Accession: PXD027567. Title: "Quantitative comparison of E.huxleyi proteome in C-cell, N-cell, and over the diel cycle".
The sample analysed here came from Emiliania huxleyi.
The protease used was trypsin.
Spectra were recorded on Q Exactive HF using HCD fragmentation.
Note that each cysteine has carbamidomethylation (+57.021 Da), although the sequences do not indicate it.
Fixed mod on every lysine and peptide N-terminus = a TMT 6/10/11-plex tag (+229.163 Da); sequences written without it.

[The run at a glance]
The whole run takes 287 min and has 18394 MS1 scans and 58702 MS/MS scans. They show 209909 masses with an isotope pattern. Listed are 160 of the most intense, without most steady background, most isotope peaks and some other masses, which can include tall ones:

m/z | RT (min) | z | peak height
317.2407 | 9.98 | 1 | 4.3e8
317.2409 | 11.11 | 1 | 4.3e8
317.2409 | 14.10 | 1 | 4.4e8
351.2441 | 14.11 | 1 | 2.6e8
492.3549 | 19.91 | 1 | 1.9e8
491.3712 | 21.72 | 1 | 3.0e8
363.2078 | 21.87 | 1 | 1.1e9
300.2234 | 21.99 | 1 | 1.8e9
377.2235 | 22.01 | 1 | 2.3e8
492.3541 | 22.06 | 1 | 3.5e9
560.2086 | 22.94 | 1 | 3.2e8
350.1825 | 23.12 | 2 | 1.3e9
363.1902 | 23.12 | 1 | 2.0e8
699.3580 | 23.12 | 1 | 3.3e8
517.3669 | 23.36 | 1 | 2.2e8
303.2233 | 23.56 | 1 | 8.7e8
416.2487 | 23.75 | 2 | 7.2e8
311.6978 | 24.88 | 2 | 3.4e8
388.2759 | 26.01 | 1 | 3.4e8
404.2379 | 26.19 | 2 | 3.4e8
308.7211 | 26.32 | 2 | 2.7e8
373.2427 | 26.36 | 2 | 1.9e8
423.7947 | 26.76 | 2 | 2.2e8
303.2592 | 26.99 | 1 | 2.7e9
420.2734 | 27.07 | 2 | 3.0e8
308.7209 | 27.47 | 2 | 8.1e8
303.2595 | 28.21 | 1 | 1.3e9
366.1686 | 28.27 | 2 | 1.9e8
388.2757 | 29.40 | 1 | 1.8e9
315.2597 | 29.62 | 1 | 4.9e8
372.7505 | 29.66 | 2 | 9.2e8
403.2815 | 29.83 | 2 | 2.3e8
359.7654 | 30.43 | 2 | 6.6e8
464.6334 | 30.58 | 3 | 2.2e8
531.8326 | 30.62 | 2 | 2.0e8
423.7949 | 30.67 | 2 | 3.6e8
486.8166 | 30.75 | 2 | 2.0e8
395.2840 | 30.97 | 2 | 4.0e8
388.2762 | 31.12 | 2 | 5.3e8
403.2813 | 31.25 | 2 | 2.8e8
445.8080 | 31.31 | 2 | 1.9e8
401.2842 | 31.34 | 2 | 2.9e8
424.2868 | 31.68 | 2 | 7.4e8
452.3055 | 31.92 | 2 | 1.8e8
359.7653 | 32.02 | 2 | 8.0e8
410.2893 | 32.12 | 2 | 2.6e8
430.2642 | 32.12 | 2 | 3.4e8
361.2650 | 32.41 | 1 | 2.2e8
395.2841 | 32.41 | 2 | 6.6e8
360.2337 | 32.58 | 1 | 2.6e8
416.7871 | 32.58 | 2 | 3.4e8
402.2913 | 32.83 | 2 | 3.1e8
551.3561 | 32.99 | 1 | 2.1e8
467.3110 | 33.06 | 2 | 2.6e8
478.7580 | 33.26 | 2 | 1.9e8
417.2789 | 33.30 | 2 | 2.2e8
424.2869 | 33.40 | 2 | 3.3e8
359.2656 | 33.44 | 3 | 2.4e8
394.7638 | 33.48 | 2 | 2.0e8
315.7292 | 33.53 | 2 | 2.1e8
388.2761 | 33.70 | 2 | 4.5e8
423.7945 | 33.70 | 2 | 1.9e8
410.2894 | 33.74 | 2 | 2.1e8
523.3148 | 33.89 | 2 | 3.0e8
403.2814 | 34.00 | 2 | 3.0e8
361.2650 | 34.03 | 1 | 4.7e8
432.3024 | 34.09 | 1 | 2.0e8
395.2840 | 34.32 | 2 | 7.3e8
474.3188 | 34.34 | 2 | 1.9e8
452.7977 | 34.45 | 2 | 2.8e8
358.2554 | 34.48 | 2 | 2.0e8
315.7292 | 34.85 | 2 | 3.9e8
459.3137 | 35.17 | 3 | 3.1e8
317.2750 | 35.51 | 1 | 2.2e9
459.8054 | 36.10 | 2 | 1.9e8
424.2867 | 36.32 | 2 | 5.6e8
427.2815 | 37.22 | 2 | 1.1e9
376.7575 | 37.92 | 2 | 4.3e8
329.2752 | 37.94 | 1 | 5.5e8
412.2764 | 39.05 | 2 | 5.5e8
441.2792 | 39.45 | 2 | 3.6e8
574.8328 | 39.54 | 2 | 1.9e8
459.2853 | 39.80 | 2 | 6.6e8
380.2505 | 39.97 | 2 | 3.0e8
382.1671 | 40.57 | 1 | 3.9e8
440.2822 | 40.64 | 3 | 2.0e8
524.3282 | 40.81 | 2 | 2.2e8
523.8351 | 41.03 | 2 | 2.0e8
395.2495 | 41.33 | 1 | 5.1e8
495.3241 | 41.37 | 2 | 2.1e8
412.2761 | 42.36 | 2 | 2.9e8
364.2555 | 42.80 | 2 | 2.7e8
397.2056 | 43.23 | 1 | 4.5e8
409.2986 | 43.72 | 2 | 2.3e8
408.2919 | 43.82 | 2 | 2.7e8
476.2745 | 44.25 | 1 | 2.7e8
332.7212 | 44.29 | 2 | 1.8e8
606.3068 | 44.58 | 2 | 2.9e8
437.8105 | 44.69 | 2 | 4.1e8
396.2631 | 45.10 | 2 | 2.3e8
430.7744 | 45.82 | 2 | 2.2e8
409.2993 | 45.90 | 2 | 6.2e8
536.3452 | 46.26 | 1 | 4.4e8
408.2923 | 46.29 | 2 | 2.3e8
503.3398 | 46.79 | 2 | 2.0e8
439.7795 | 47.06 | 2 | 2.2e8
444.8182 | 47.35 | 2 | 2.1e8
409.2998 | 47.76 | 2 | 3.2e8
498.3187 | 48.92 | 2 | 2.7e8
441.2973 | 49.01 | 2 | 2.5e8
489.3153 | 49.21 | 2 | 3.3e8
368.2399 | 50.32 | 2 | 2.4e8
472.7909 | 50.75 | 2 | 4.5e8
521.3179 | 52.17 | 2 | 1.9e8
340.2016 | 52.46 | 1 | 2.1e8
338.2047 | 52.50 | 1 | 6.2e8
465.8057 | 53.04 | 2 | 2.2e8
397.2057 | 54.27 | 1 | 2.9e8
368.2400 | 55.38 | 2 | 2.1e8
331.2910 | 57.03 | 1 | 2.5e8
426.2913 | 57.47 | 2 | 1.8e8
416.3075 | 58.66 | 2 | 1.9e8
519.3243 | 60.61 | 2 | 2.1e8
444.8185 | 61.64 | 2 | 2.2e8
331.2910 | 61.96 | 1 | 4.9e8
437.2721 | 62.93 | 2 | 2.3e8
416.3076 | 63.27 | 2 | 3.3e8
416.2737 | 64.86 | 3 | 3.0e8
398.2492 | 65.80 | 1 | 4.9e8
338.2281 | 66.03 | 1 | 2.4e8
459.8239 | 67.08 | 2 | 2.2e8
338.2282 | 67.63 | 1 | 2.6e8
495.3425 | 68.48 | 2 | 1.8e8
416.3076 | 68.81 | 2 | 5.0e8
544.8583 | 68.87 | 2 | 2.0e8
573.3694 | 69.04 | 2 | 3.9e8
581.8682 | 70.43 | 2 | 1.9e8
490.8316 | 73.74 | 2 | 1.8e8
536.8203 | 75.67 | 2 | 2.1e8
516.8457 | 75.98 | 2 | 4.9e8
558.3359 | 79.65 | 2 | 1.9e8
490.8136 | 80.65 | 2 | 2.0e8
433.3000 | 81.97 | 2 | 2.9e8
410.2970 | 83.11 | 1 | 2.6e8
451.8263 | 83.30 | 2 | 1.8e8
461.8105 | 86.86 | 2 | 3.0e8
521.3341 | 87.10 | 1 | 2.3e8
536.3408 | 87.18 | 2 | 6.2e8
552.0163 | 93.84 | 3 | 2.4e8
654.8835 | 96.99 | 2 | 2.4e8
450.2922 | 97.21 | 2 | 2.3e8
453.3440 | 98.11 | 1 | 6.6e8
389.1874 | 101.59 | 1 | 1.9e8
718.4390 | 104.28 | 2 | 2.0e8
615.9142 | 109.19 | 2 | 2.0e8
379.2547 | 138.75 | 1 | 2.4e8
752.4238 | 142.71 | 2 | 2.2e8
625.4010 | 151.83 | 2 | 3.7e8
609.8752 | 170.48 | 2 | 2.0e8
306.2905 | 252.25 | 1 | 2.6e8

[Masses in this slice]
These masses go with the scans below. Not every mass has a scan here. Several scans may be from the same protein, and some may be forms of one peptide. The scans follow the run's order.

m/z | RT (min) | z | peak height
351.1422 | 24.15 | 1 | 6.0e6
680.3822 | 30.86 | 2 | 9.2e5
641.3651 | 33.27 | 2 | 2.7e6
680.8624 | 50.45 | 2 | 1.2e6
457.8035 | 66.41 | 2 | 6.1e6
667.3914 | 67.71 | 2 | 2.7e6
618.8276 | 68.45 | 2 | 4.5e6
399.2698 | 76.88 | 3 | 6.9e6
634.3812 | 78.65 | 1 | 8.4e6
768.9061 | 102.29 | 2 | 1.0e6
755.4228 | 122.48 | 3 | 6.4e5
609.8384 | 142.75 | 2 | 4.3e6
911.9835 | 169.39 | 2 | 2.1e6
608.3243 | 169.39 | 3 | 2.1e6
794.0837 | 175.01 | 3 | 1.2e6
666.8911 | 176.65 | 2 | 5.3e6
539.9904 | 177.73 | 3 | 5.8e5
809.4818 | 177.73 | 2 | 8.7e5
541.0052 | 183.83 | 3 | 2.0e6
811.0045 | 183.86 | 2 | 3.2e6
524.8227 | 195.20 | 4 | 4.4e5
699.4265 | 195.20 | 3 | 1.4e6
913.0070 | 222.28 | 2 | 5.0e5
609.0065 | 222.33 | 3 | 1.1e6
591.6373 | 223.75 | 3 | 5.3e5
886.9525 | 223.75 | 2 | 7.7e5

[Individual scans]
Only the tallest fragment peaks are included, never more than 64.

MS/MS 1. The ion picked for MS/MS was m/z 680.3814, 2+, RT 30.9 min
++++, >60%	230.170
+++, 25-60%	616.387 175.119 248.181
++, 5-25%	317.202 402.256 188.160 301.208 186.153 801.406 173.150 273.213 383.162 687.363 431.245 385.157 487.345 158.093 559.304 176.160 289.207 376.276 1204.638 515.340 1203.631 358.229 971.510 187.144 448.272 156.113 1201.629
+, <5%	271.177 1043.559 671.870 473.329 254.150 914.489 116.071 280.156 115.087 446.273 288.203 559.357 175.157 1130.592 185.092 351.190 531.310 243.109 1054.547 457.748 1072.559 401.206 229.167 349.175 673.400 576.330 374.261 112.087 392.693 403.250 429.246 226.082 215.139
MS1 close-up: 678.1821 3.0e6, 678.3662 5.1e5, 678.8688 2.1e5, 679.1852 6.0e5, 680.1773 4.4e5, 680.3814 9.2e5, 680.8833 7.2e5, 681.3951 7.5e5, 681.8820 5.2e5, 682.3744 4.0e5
Match: SNQQNLGTIR (confidence 99%)
Source protein: Ribonucleoside-diphosphate reductase (EHUX00137_LOCUS6395, A0A6U8K7B8)
Annotated peaks: 112.087 is imm R-NH3; 158.093 is y1-NH3; 175.119 is y1; 230.170 is cleaved tag; 271.177 is y2-NH3; 288.203 is y2; 289.207 is a1; 317.202 is b1; 403.250 is a2; 429.246 is y4-NH3; 431.245 is b2; 446.273 is y4; 531.310 is a3; 559.304 is b3; 559.357 is y5; 671.870 is precursor-NH3²⁺; 673.400 is y6; 687.363 is b4; 801.406 is b5; 914.489 is b6; 971.510 is b7; 1043.559 is y9; 1054.547 is b8-H2O; 1072.559 is b8

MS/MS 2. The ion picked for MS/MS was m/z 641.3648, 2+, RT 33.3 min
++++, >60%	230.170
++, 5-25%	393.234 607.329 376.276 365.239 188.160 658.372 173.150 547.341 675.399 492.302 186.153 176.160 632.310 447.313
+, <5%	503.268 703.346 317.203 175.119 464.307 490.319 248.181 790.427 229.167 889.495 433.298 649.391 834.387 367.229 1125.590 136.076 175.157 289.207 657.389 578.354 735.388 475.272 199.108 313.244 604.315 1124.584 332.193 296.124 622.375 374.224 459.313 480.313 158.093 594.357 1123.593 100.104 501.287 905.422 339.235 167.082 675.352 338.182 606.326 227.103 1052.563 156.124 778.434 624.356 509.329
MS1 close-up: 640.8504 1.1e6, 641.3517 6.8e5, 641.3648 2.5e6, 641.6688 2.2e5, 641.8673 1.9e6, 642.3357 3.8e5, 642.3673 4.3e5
Match: YVDQGGGK (confidence 99%)
Source protein: Ribonucleoside-diphosphate reductase (EHUX00137_LOCUS6395, A0A6U8K7B8)
Annotated peaks: 136.076 is imm Y; 230.170 is cleaved tag; 365.239 is a1; 376.276 is y1; 393.234 is b1; 433.298 is y2; 464.307 is a2; 490.319 is y3; 492.302 is b2; 547.341 is y4; 607.329 is b3; 658.372 is y5-NH3; 675.399 is y5; 735.388 is b4; 790.427 is y6; 889.495 is y7
Probably co-isolated: SGEEAMAK (2+), giving 374.224 is b2; 447.313 is y2; 503.268 is b3; 578.354 is y3; 632.310 is b4; 649.391 is y4; 703.346 is b5; 778.434 is y5; 834.387 is b6; 905.422 is b7

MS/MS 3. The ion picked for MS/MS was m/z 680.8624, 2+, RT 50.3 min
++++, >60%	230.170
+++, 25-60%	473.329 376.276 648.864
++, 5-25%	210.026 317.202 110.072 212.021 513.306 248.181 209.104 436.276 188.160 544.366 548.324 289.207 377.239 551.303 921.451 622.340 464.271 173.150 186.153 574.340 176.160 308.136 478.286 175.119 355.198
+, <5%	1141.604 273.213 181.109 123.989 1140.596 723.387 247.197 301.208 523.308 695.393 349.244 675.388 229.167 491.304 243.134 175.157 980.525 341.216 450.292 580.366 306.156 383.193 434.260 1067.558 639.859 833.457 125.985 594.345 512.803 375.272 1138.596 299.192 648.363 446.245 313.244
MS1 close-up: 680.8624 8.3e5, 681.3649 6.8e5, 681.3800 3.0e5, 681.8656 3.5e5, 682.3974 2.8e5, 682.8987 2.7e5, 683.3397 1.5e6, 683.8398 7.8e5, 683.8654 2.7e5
Match: SFSATM(+15.99)DK (confidence 90%)
Source protein: Ribonucleoside-diphosphate reductase (EHUX00137_LOCUS6395, A0A6U8K7B8)
Annotated peaks: 230.170 is cleaved tag; 289.207 is a1; 317.202 is b1; 376.276 is y1; 436.276 is a2; 464.271 is b2; 491.304 is y2; 523.308 is a3; 551.303 is b3; 574.340 is y3-CH4SO; 594.345 is a4; 622.340 is b4; 648.864 is precursor-CH4SO²⁺; 675.388 is y4-CH4SO; 695.393 is a5; 723.387 is b5; 833.457 is y6-CH4SO; 921.451 is b7-CH4SO; 980.525 is y7-CH4SO

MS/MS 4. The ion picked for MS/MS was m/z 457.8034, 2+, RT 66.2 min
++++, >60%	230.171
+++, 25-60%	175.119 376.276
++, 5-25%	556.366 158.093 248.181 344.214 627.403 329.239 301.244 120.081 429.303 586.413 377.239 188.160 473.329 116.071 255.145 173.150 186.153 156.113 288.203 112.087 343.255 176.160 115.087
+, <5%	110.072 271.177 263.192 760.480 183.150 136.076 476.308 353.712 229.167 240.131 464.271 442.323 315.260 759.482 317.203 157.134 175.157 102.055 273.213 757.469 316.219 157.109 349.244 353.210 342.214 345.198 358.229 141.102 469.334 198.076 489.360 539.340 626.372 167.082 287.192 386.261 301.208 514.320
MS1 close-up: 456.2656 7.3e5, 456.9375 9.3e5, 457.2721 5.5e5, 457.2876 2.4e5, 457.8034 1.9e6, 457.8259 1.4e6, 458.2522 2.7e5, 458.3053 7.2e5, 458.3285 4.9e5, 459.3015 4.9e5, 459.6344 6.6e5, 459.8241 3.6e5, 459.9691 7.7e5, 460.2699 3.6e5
Match: unknown

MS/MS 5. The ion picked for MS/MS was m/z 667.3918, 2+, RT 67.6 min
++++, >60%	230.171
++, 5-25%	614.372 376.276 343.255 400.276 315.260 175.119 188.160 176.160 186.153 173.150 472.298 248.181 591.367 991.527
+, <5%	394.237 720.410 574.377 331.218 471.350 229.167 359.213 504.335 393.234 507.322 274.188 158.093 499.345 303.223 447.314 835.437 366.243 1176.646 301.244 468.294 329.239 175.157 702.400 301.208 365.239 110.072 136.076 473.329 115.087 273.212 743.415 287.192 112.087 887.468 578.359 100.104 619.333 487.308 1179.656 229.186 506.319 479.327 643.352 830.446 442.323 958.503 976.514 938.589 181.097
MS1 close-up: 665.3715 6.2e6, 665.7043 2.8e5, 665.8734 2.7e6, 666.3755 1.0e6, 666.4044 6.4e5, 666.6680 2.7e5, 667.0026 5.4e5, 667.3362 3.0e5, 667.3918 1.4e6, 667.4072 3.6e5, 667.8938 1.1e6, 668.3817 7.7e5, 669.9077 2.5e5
Match: LGVDESGAK (confidence 99%)
Source protein: Subtilisin inhibitor domain-containing protein (EHUX00137_LOCUS11961, A0A7S3S1J4)
Annotated peaks: 230.171 is cleaved tag; 315.260 is a1; 343.255 is b1; 376.276 is y1; 400.276 is b2; 447.314 is y2; 471.350 is a3; 487.308 is y3-NH3; 499.345 is b3; 504.335 is y3; 591.367 is y4; 614.372 is b4; 702.400 is y5-H2O; 720.410 is y5; 743.415 is b5; 830.446 is b6; 835.437 is y6; 887.468 is b7; 958.503 is b8; 991.527 is y8

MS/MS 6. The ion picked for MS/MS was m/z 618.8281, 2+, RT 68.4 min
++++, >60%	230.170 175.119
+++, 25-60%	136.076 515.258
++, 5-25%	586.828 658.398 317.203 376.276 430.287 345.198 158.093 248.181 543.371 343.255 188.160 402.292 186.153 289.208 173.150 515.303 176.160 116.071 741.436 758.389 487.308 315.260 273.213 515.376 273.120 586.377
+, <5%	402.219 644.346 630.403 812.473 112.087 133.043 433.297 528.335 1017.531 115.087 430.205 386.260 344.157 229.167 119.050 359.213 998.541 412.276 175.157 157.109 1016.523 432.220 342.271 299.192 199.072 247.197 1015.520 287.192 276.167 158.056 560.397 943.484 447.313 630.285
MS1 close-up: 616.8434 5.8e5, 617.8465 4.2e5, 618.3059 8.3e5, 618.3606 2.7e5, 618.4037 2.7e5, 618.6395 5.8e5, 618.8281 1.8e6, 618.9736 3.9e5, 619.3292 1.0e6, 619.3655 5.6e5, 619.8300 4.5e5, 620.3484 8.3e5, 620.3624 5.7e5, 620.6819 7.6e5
Match: SLIDM(+15.99)AADR (confidence 90%)
Source protein: Ribonucleoside-diphosphate reductase (EHUX00137_LOCUS6395, A0A6U8K7B8)
Annotated peaks: 112.087 is imm R-NH3; 157.109 is y1-H2O; 158.093 is y1-NH3; 175.119 is y1; 230.170 is cleaved tag; 273.120 is y2-NH3; 289.208 is a1; 317.203 is b1; 344.157 is y3-NH3; 402.292 is a2; 412.276 is b2-H2O; 430.287 is b2; 432.220 is y4; 515.258 is y5-CH4SO; 515.376 is a3; 543.371 is b3; 586.828 is precursor-CH4SO²⁺; 630.285 is y6-CH4SO; 630.403 is a4; 658.398 is b4; 741.436 is b5-CH4SO; 812.473 is b6-CH4SO; 998.541 is b8-CH4SO

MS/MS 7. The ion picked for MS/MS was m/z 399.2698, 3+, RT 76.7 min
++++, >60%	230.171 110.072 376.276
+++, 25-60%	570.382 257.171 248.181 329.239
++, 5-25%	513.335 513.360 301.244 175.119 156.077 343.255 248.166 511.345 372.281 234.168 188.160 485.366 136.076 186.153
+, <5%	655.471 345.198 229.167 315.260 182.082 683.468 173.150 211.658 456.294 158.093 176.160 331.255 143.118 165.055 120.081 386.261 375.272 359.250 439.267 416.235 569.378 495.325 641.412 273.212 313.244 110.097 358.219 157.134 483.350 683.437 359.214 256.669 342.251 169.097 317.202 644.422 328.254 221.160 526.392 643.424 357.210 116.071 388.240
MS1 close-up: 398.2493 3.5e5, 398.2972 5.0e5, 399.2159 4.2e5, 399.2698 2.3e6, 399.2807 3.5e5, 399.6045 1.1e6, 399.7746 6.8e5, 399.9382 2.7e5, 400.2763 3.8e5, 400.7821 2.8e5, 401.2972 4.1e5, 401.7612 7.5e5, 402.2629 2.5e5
Match: VAIGIHK (confidence 60%)
Source protein: Ribonucleoside-diphosphate reductase (EHUX00137_LOCUS6395, A0A6U8K7B8), if the peptide is right
Annotated peaks: 110.072 is imm H; 230.171 is cleaved tag; 257.171 is y2²⁺; 301.244 is a1; 329.239 is b1; 359.250 is y1-NH3; 372.281 is a2; 376.276 is y1; 485.366 is a3; 495.325 is y2-H2O; 513.335 is y2; 513.360 is b3; 570.382 is b4; 655.471 is a5; 683.437 is y4; 683.468 is b5

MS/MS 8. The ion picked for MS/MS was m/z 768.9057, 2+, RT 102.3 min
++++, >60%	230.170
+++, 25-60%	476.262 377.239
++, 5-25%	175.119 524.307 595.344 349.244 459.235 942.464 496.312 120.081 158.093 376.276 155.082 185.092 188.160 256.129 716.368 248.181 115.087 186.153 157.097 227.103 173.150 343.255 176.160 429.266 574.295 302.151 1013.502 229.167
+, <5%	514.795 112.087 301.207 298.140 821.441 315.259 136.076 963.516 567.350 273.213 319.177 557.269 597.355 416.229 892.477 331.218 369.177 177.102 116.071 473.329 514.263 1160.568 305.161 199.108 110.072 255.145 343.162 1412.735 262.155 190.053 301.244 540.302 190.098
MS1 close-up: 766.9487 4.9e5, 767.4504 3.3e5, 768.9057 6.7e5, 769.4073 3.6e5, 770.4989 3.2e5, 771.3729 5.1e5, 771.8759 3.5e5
Match: FFAPEAAP(+15.99)AASGR (confidence 70%)
Source protein: Subtilisin inhibitor domain-containing protein (EHUX00137_LOCUS11961, A0A7S3S1J4), if the peptide is right
Annotated peaks: 112.087 is imm R-NH3; 120.081 is imm F; 158.093 is y1-NH3; 175.119 is y1; 230.170 is cleaved tag; 256.129 is internal AAP(+15.99); 298.140 is internal APE; 343.162 is internal P(+15.99)AAS; 349.244 is a1; 369.177 is internal APEA; 377.239 is b1; 496.312 is a2; 524.307 is b2; 557.269 is y6-NH3; 567.350 is a3; 574.295 is y6; 595.344 is b3; 716.368 is y8; 821.441 is b5; 892.477 is b6; 942.464 is y10; 963.516 is b7; 1013.502 is y11; 1160.568 is y12

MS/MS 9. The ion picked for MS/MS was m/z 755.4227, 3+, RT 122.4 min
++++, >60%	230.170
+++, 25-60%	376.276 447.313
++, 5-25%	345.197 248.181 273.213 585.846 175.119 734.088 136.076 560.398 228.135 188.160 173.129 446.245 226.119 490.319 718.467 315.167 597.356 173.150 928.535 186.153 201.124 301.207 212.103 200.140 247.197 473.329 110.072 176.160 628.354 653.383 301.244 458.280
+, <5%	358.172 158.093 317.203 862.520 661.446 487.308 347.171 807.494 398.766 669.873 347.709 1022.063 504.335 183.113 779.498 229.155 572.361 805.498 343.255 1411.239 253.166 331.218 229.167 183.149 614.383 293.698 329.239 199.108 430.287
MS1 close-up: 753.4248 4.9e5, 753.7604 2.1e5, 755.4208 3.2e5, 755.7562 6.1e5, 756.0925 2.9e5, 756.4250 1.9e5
Match: DLRPLPGGYGM(+15.99)GSGTLAK (confidence 99%)
Source protein: Subtilisin inhibitor domain-containing protein (EHUX00137_LOCUS11961, A0A7S3S1J4)
Annotated peaks: 136.076 is imm Y; 212.103 is internal PGG; 230.170 is cleaved tag; 317.203 is a1; 345.197 is b1; 347.709 is b4-NH3²⁺; 376.276 is y1; 430.287 is a2; 447.313 is y2; 458.280 is b2; 560.398 is y3; 597.356 is b3-NH3; 614.383 is b3; 628.354 is b10²⁺; 661.446 is y4; 718.467 is y5; 734.088 is precursor-CH4SO³⁺; 805.498 is y6; 807.494 is b5-NH3; 862.520 is y7

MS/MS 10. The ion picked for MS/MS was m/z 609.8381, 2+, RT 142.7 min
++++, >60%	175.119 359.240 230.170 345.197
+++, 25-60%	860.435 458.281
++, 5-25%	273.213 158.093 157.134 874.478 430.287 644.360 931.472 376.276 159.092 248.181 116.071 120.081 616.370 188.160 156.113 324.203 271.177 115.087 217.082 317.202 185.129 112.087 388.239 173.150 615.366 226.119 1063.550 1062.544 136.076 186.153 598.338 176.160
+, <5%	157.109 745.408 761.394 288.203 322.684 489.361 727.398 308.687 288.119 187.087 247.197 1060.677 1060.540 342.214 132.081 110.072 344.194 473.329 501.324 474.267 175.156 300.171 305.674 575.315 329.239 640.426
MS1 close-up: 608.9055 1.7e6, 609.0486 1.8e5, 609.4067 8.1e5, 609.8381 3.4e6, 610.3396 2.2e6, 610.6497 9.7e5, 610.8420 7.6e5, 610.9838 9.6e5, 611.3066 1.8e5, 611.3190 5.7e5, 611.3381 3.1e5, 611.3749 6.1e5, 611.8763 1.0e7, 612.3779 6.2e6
Match: DLWTDAIR (confidence 99%)
Source protein: Ribonucleoside-diphosphate reductase (EHUX00137_LOCUS6395, A0A6U8K7B8)
Annotated peaks: 112.087 is imm R-NH3; 157.109 is y1-H2O; 157.134 is internal AI-CO; 158.093 is y1-NH3; 159.092 is imm W; 175.119 is y1; 185.129 is internal AI; 217.082 is internal TD; 230.170 is cleaved tag; 271.177 is y2-NH3; 288.119 is internal TDA; 288.203 is y2; 300.171 is internal LW; 317.202 is a1; 342.214 is y3-NH3; 345.197 is b1; 359.240 is y3; 430.287 is a2; 458.281 is b2; 474.267 is y4; 575.315 is y5; 616.370 is a3; 644.360 is b3; 727.398 is b4-H2O; 745.408 is b4; 761.394 is y6; 860.435 is b5; 874.478 is y7; 931.472 is b6

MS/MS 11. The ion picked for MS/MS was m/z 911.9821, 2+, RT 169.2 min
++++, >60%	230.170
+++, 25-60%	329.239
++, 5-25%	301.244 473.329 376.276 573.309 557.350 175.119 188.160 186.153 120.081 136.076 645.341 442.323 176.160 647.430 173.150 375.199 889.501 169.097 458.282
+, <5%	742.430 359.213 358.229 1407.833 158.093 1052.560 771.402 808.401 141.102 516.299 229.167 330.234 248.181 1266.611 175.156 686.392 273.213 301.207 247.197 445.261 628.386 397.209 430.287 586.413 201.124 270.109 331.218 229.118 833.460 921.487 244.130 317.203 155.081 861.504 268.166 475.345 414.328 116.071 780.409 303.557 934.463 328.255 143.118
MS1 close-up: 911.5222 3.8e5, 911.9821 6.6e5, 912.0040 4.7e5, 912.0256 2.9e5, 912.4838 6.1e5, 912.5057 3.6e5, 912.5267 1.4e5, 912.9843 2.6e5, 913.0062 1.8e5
Match: VIDANFYPAVEAER (confidence 99%)
Source protein: Ribonucleoside-diphosphate reductase (EHUX00137_LOCUS6395, A0A6U8K7B8)
Annotated peaks: 120.081 is imm F; 136.076 is imm Y; 158.093 is y1-NH3; 175.119 is y1; 230.170 is cleaved tag; 268.166 is internal PAV; 301.244 is a1; 329.239 is b1; 375.199 is y3; 397.209 is internal PAVE; 414.328 is a2; 442.323 is b2; 557.350 is b3; 628.386 is b4; 742.430 is b5; 771.402 is y7; 861.504 is a6; 889.501 is b6; 934.463 is y8; 1052.560 is b7; 1266.611 is y11
Probably co-isolated: QSAEYIESVLPK (2+), giving 376.276 is y1; 445.261 is b2; 473.329 is y2; 516.299 is b3; 586.413 is y3; 645.341 is b4; 808.401 is b5; 921.487 is b6

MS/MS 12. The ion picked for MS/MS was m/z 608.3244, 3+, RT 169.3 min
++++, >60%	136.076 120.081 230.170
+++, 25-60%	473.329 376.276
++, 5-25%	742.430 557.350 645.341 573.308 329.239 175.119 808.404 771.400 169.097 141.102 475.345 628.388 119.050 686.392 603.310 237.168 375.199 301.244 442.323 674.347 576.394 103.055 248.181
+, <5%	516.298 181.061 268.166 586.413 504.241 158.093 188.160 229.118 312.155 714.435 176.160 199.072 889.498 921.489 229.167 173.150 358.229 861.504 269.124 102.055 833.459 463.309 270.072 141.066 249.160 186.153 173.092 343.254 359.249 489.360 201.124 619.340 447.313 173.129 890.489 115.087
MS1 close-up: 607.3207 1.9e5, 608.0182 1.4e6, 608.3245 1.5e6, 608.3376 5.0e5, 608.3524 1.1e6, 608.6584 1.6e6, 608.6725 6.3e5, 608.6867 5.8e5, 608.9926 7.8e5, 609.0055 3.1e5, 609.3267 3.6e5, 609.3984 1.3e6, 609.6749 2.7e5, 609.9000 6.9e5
The same neutral mass as scan 11, in a different charge state and at about the same time. The peaks in common include that scan's b2, b3, b4, b5, b6, y1, y3 and y7.
Match: VIDANFYPAVEAER (confidence 99%)
Source protein: Ribonucleoside-diphosphate reductase (EHUX00137_LOCUS6395, A0A6U8K7B8)
Annotated peaks: 102.055 is imm E; 120.081 is imm F; 136.076 is imm Y; 141.102 is internal PA-CO; 158.093 is y1-NH3; 169.097 is internal PA; 175.119 is y1; 201.124 is internal ID-CO; 229.118 is internal ID; 230.170 is cleaved tag; 268.166 is internal PAV; 301.244 is a1; 329.239 is b1; 375.199 is y3; 442.323 is b2; 504.241 is y4; 557.350 is b3; 603.310 is y5; 628.388 is b4; 674.347 is y6; 714.435 is a5; 742.430 is b5; 771.400 is y7; 861.504 is a6; 889.498 is b6

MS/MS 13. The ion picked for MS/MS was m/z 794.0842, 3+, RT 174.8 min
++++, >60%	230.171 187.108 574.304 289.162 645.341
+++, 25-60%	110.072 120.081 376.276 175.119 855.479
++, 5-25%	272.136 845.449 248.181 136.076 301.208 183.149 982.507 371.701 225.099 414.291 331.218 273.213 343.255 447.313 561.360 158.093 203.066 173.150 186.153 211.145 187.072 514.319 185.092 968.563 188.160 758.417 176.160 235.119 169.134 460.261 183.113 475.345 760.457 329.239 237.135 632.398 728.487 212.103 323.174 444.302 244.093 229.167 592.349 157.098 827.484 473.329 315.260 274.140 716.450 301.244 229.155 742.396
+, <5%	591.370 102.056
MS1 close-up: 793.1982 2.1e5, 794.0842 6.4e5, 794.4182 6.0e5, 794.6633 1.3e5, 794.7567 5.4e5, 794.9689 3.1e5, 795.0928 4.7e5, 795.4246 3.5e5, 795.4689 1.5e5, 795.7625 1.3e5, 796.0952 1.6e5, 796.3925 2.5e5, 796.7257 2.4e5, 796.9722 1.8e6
Match: TGADAPLISDEVHSIIQDNR (confidence 99%)
Source protein: Ribonucleoside-diphosphate reductase (EHUX00137_LOCUS6395, A0A6U8K7B8)
Annotated peaks: 102.056 is imm E; 110.072 is imm H; 158.093 is y1-NH3; 175.119 is y1; 230.171 is cleaved tag; 244.093 is internal GAD; 272.136 is y2-NH3; 289.162 is y2; 331.218 is b1; 574.304 is b4; 645.341 is b5; 742.396 is b6; 758.417 is y6; 827.484 is a7; 845.449 is y7; 855.479 is b7; 968.563 is b8; 982.507 is y8

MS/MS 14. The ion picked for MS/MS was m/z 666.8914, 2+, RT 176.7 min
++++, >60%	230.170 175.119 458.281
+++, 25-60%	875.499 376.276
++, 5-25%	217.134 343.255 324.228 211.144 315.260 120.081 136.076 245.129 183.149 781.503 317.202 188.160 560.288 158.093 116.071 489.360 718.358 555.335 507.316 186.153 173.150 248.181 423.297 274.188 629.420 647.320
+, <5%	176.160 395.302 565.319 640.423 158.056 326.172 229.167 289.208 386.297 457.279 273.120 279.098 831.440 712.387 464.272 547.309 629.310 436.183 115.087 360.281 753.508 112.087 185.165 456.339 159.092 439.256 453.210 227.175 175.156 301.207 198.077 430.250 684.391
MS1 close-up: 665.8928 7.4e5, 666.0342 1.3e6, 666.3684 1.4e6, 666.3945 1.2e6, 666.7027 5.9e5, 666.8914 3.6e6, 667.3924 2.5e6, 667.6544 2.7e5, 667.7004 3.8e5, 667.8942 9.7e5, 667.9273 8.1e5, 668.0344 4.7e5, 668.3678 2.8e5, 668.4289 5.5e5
Match: LDPLLVYDR (confidence 70%)
Source protein: Ribonucleoside-diphosphate reductase (EHUX00137_LOCUS6395, A0A6U8K7B8), if the peptide is right
Annotated peaks: 112.087 is imm R-NH3; 136.076 is imm Y; 158.093 is y1-NH3; 175.119 is y1; 230.170 is cleaved tag; 273.120 is y2-NH3; 315.260 is a1; 324.228 is internal PLL; 326.172 is internal DPL; 343.255 is b1; 423.297 is internal PLLV; 436.183 is y3-NH3; 439.256 is internal DPLL; 453.210 is y3; 458.281 is b2; 555.335 is b3; 753.508 is a5; 781.503 is b5; 875.499 is y7

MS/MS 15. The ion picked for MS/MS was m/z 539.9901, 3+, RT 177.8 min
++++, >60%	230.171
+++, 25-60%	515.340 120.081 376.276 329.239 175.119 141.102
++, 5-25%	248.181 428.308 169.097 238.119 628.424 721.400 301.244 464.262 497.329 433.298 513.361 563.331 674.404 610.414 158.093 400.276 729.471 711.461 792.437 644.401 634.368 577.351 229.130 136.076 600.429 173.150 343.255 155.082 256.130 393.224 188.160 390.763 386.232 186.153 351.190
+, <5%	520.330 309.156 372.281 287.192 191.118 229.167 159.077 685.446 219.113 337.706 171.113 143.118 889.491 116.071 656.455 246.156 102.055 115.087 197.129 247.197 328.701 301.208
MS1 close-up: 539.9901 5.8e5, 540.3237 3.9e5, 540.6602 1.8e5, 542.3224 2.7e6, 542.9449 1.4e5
Match: VVSLTPASAVAFAR (confidence 99%)
Source protein: Uncharacterized protein (EHUX00137_LOCUS21656, A0A7S3SIW3)
Annotated peaks: 120.081 is imm F; 141.102 is internal PA-CO; 143.118 is internal AV-CO; 158.093 is y1-NH3; 159.077 is internal AS; 169.097 is internal PA; 171.113 is internal AV; 175.119 is y1; 191.118 is internal AF-CO; 219.113 is internal AF; 229.130 is y2-NH3; 230.171 is cleaved tag; 238.119 is internal PAS-H2O; 246.156 is y2; 256.130 is internal PAS; 301.244 is a1; 329.239 is b1; 393.224 is y3; 428.308 is b2; 464.262 is y4; 497.329 is b3-H2O; 515.340 is b3; 563.331 is y5; 600.429 is a4; 610.414 is b4-H2O; 628.424 is b4; 634.368 is y6; 711.461 is b5-H2O; 721.400 is y7; 729.471 is b5; 792.437 is y8; 889.491 is y9

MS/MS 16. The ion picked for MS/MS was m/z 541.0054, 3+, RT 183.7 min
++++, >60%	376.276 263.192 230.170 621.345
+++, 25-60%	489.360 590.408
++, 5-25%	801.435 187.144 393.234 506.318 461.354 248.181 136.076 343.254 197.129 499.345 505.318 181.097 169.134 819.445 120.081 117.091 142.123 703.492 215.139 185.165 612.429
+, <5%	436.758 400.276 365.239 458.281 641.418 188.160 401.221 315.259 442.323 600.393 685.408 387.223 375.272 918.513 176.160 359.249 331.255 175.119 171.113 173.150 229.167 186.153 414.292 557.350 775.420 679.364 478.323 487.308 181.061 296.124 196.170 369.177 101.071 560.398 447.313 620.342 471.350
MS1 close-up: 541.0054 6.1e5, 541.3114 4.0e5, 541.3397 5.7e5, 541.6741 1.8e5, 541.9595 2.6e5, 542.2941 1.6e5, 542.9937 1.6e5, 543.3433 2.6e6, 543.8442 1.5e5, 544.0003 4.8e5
Match: YIDPTVITIK (confidence 99%)
Source protein: Ribonucleoside-diphosphate reductase (EHUX00137_LOCUS6395, A0A6U8K7B8)
Annotated peaks: 136.076 is imm Y; 187.144 is internal IT-CO; 197.129 is internal IT-H2O; 215.139 is internal IT; 230.170 is cleaved tag; 359.249 is y1-NH3; 365.239 is a1; 376.276 is y1; 393.234 is b1; 471.350 is y2-H2O; 478.323 is a2; 489.360 is y2; 506.318 is b2; 590.408 is y3; 621.345 is b3; 703.492 is y4; 801.435 is b5-H2O; 819.445 is b5; 918.513 is b6

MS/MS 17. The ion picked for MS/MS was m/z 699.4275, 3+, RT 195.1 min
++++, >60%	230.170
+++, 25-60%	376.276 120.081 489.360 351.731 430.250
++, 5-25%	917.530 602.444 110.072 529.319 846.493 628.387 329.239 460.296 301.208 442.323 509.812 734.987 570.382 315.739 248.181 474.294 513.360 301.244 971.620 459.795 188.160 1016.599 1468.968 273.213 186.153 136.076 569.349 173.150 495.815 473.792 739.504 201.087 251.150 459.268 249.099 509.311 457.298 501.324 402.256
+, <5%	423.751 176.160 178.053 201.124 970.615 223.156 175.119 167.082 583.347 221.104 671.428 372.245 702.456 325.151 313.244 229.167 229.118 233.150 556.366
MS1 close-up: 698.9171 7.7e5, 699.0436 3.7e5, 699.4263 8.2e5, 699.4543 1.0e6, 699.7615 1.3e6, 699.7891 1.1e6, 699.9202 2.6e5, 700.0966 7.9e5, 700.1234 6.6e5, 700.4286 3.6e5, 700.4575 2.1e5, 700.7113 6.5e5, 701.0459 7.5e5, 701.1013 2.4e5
Match: VLAGEFAVVNQHLLK (confidence 99%)
Source protein: Ribonucleoside-diphosphate reductase (EHUX00137_LOCUS6395, A0A6U8K7B8)
Annotated peaks: 110.072 is imm H; 120.081 is imm F; 230.170 is cleaved tag; 301.244 is a1; 329.239 is b1; 376.276 is y1; 442.323 is b2; 489.360 is y2; 513.360 is b3; 570.382 is b4; 602.444 is y3; 739.504 is y4; 846.493 is b6; 917.530 is b7; 1016.599 is b8

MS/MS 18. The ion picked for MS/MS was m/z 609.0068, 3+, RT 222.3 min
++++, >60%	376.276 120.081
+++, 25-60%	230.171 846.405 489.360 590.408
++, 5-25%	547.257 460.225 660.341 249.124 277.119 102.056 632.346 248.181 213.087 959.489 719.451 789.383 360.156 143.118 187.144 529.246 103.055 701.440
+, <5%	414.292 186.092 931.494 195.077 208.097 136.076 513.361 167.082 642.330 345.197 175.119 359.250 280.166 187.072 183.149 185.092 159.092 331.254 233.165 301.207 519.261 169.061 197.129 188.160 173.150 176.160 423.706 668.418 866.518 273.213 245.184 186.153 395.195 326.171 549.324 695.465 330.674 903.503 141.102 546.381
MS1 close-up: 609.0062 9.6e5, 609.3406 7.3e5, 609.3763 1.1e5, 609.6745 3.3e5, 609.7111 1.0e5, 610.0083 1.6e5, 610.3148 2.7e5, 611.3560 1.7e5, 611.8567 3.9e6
Match: DDSIEGIFETLK (confidence 99%)
Source protein: Ribonucleoside-diphosphate reductase (EHUX00137_LOCUS6395, A0A6U8K7B8)
Annotated peaks: 102.056 is imm E; 120.081 is imm F; 169.061 is internal EG-H2O; 187.072 is internal EG; 230.171 is cleaved tag; 245.184 is y2²⁺; 249.124 is internal FE-CO; 277.119 is internal FE; 345.197 is b1; 359.250 is y1-NH3; 376.276 is y1; 460.225 is b2; 489.360 is y2; 519.261 is a3; 529.246 is b3-H2O; 547.257 is b3; 590.408 is y3; 632.346 is a4; 642.330 is b4-H2O; 660.341 is b4; 701.440 is y4-H2O; 719.451 is y4; 789.383 is b5; 846.405 is b6; 866.518 is y5; 931.494 is a7; 959.489 is b7

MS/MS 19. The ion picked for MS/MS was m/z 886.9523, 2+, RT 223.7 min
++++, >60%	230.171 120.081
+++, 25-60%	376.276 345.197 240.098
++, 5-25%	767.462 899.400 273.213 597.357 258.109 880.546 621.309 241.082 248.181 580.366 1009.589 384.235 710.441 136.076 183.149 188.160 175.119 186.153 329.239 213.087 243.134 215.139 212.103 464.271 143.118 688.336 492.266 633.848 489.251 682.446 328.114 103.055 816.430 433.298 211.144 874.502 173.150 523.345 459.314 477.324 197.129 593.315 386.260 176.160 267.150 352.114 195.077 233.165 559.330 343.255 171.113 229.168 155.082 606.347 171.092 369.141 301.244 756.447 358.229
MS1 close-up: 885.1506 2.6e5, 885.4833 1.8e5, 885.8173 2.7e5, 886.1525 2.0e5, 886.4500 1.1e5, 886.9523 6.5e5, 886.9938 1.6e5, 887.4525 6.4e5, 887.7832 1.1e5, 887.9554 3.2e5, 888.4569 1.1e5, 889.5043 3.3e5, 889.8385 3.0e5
Match: DFEYDFFGFK (confidence 99%)
Source protein: Ribonucleoside-diphosphate reductase (EHUX00137_LOCUS6395, A0A6U8K7B8)
Annotated peaks: 120.081 is imm F; 136.076 is imm Y; 230.171 is cleaved tag; 345.197 is b1; 376.276 is y1; 464.271 is a2; 492.266 is b2; 523.345 is y2; 580.366 is y3; 593.315 is a3; 621.309 is b3; 874.502 is y5; 899.400 is b5

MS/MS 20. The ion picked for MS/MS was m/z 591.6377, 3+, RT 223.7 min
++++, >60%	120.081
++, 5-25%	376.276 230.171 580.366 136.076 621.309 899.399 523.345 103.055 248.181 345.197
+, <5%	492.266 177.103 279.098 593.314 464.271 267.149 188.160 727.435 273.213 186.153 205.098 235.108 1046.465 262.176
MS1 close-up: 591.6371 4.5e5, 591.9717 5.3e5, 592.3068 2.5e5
Same neutral mass as scan 19, in a different charge state and at about the same time. The peaks in common include that scan's b1, b2, b3, b5, y1, y2 and y3.
Match: DFEYDFFGFK (confidence 99%)
Source protein: Ribonucleoside-diphosphate reductase (EHUX00137_LOCUS6395, A0A6U8K7B8)
Annotated peaks: 120.081 is imm F; 136.076 is imm Y; 177.103 is internal FG-CO; 205.098 is internal FG; 230.171 is cleaved tag; 262.176 is y2²⁺; 279.098 is internal YD; 345.197 is b1; 376.276 is y1; 464.271 is a2; 492.266 is b2; 523.345 is y2; 580.366 is y3; 593.314 is a3; 621.309 is b3; 727.435 is y4; 899.399 is b5; 1046.465 is b6

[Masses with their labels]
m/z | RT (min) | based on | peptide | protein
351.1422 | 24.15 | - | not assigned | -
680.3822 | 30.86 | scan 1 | SNQQNLGTIR | Ribonucleoside-diphosphate reductase (A0A6U8K7B8)
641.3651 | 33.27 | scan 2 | YVDQGGGK | Ribonucleoside-diphosphate reductase (A0A6U8K7B8)
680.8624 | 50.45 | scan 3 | SFSATM(+15.99)DK | Ribonucleoside-diphosphate reductase (A0A6U8K7B8)
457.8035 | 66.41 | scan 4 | not assigned | -
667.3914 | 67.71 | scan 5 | LGVDESGAK | Subtilisin inhibitor domain-containing protein (A0A7S3S1J4)
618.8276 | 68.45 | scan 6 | SLIDM(+15.99)AADR | Ribonucleoside-diphosphate reductase (A0A6U8K7B8)
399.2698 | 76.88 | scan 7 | VAIGIHK (uncertain) | Ribonucleoside-diphosphate reductase (A0A6U8K7B8), if the peptide is right
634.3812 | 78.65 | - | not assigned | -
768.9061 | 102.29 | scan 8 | FFAPEAAP(+15.99)AASGR (uncertain) | Subtilisin inhibitor domain-containing protein (A0A7S3S1J4), if the peptide is right
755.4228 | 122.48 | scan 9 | DLRPLPGGYGM(+15.99)GSGTLAK | Subtilisin inhibitor domain-containing protein (A0A7S3S1J4)
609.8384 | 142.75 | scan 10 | DLWTDAIR | Ribonucleoside-diphosphate reductase (A0A6U8K7B8)
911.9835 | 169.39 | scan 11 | VIDANFYPAVEAER | Ribonucleoside-diphosphate reductase (A0A6U8K7B8)
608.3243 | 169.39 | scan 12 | VIDANFYPAVEAER | Ribonucleoside-diphosphate reductase (A0A6U8K7B8)
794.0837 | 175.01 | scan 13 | TGADAPLISDEVHSIIQDNR | Ribonucleoside-diphosphate reductase (A0A6U8K7B8)
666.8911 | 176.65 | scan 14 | LDPLLVYDR (uncertain) | Ribonucleoside-diphosphate reductase (A0A6U8K7B8), if the peptide is right
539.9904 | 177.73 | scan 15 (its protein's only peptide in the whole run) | VVSLTPASAVAFAR | Uncharacterized protein (A0A7S3SIW3) (rests on one peptide)
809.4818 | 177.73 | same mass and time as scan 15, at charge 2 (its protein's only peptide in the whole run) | VVSLTPASAVAFAR | Uncharacterized protein (A0A7S3SIW3) (rests on one peptide)
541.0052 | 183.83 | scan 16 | YIDPTVITIK | Ribonucleoside-diphosphate reductase (A0A6U8K7B8)
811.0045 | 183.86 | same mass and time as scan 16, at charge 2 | YIDPTVITIK | Ribonucleoside-diphosphate reductase (A0A6U8K7B8)
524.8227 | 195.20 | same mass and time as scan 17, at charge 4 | VLAGEFAVVNQHLLK | Ribonucleoside-diphosphate reductase (A0A6U8K7B8)
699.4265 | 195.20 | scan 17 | VLAGEFAVVNQHLLK | Ribonucleoside-diphosphate reductase (A0A6U8K7B8)
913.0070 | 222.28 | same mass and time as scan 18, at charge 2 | DDSIEGIFETLK | Ribonucleoside-diphosphate reductase (A0A6U8K7B8)
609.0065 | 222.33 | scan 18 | DDSIEGIFETLK | Ribonucleoside-diphosphate reductase (A0A6U8K7B8)
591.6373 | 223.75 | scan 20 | DFEYDFFGFK | Ribonucleoside-diphosphate reductase (A0A6U8K7B8)
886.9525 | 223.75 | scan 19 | DFEYDFFGFK | Ribonucleoside-diphosphate reductase (A0A6U8K7B8)

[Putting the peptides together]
- Scans 1, 2, 3, 6, 10, 11, 12, 13, 16, 17, 18, 19 and 20: 11 peptides of Ribonucleoside-diphosphate reductase (EHUX00137_LOCUS6395, A0A6U8K7B8). These scans cover residues 46-55, 106-113, 122-141, 153-162, 238-249, 298-305, 428-437, 493-506, 642-656, 662-669 and 703-711 of its 812 residues. Scans 7 and 14 may belong here too.
- Scans 5 and 9: 2 peptides of Subtilisin inhibitor domain-containing protein (EHUX00137_LOCUS11961, A0A7S3S1J4). These scans cover residues 162-170 and 205-222 of its 307 residues. Scan 8 may belong here too.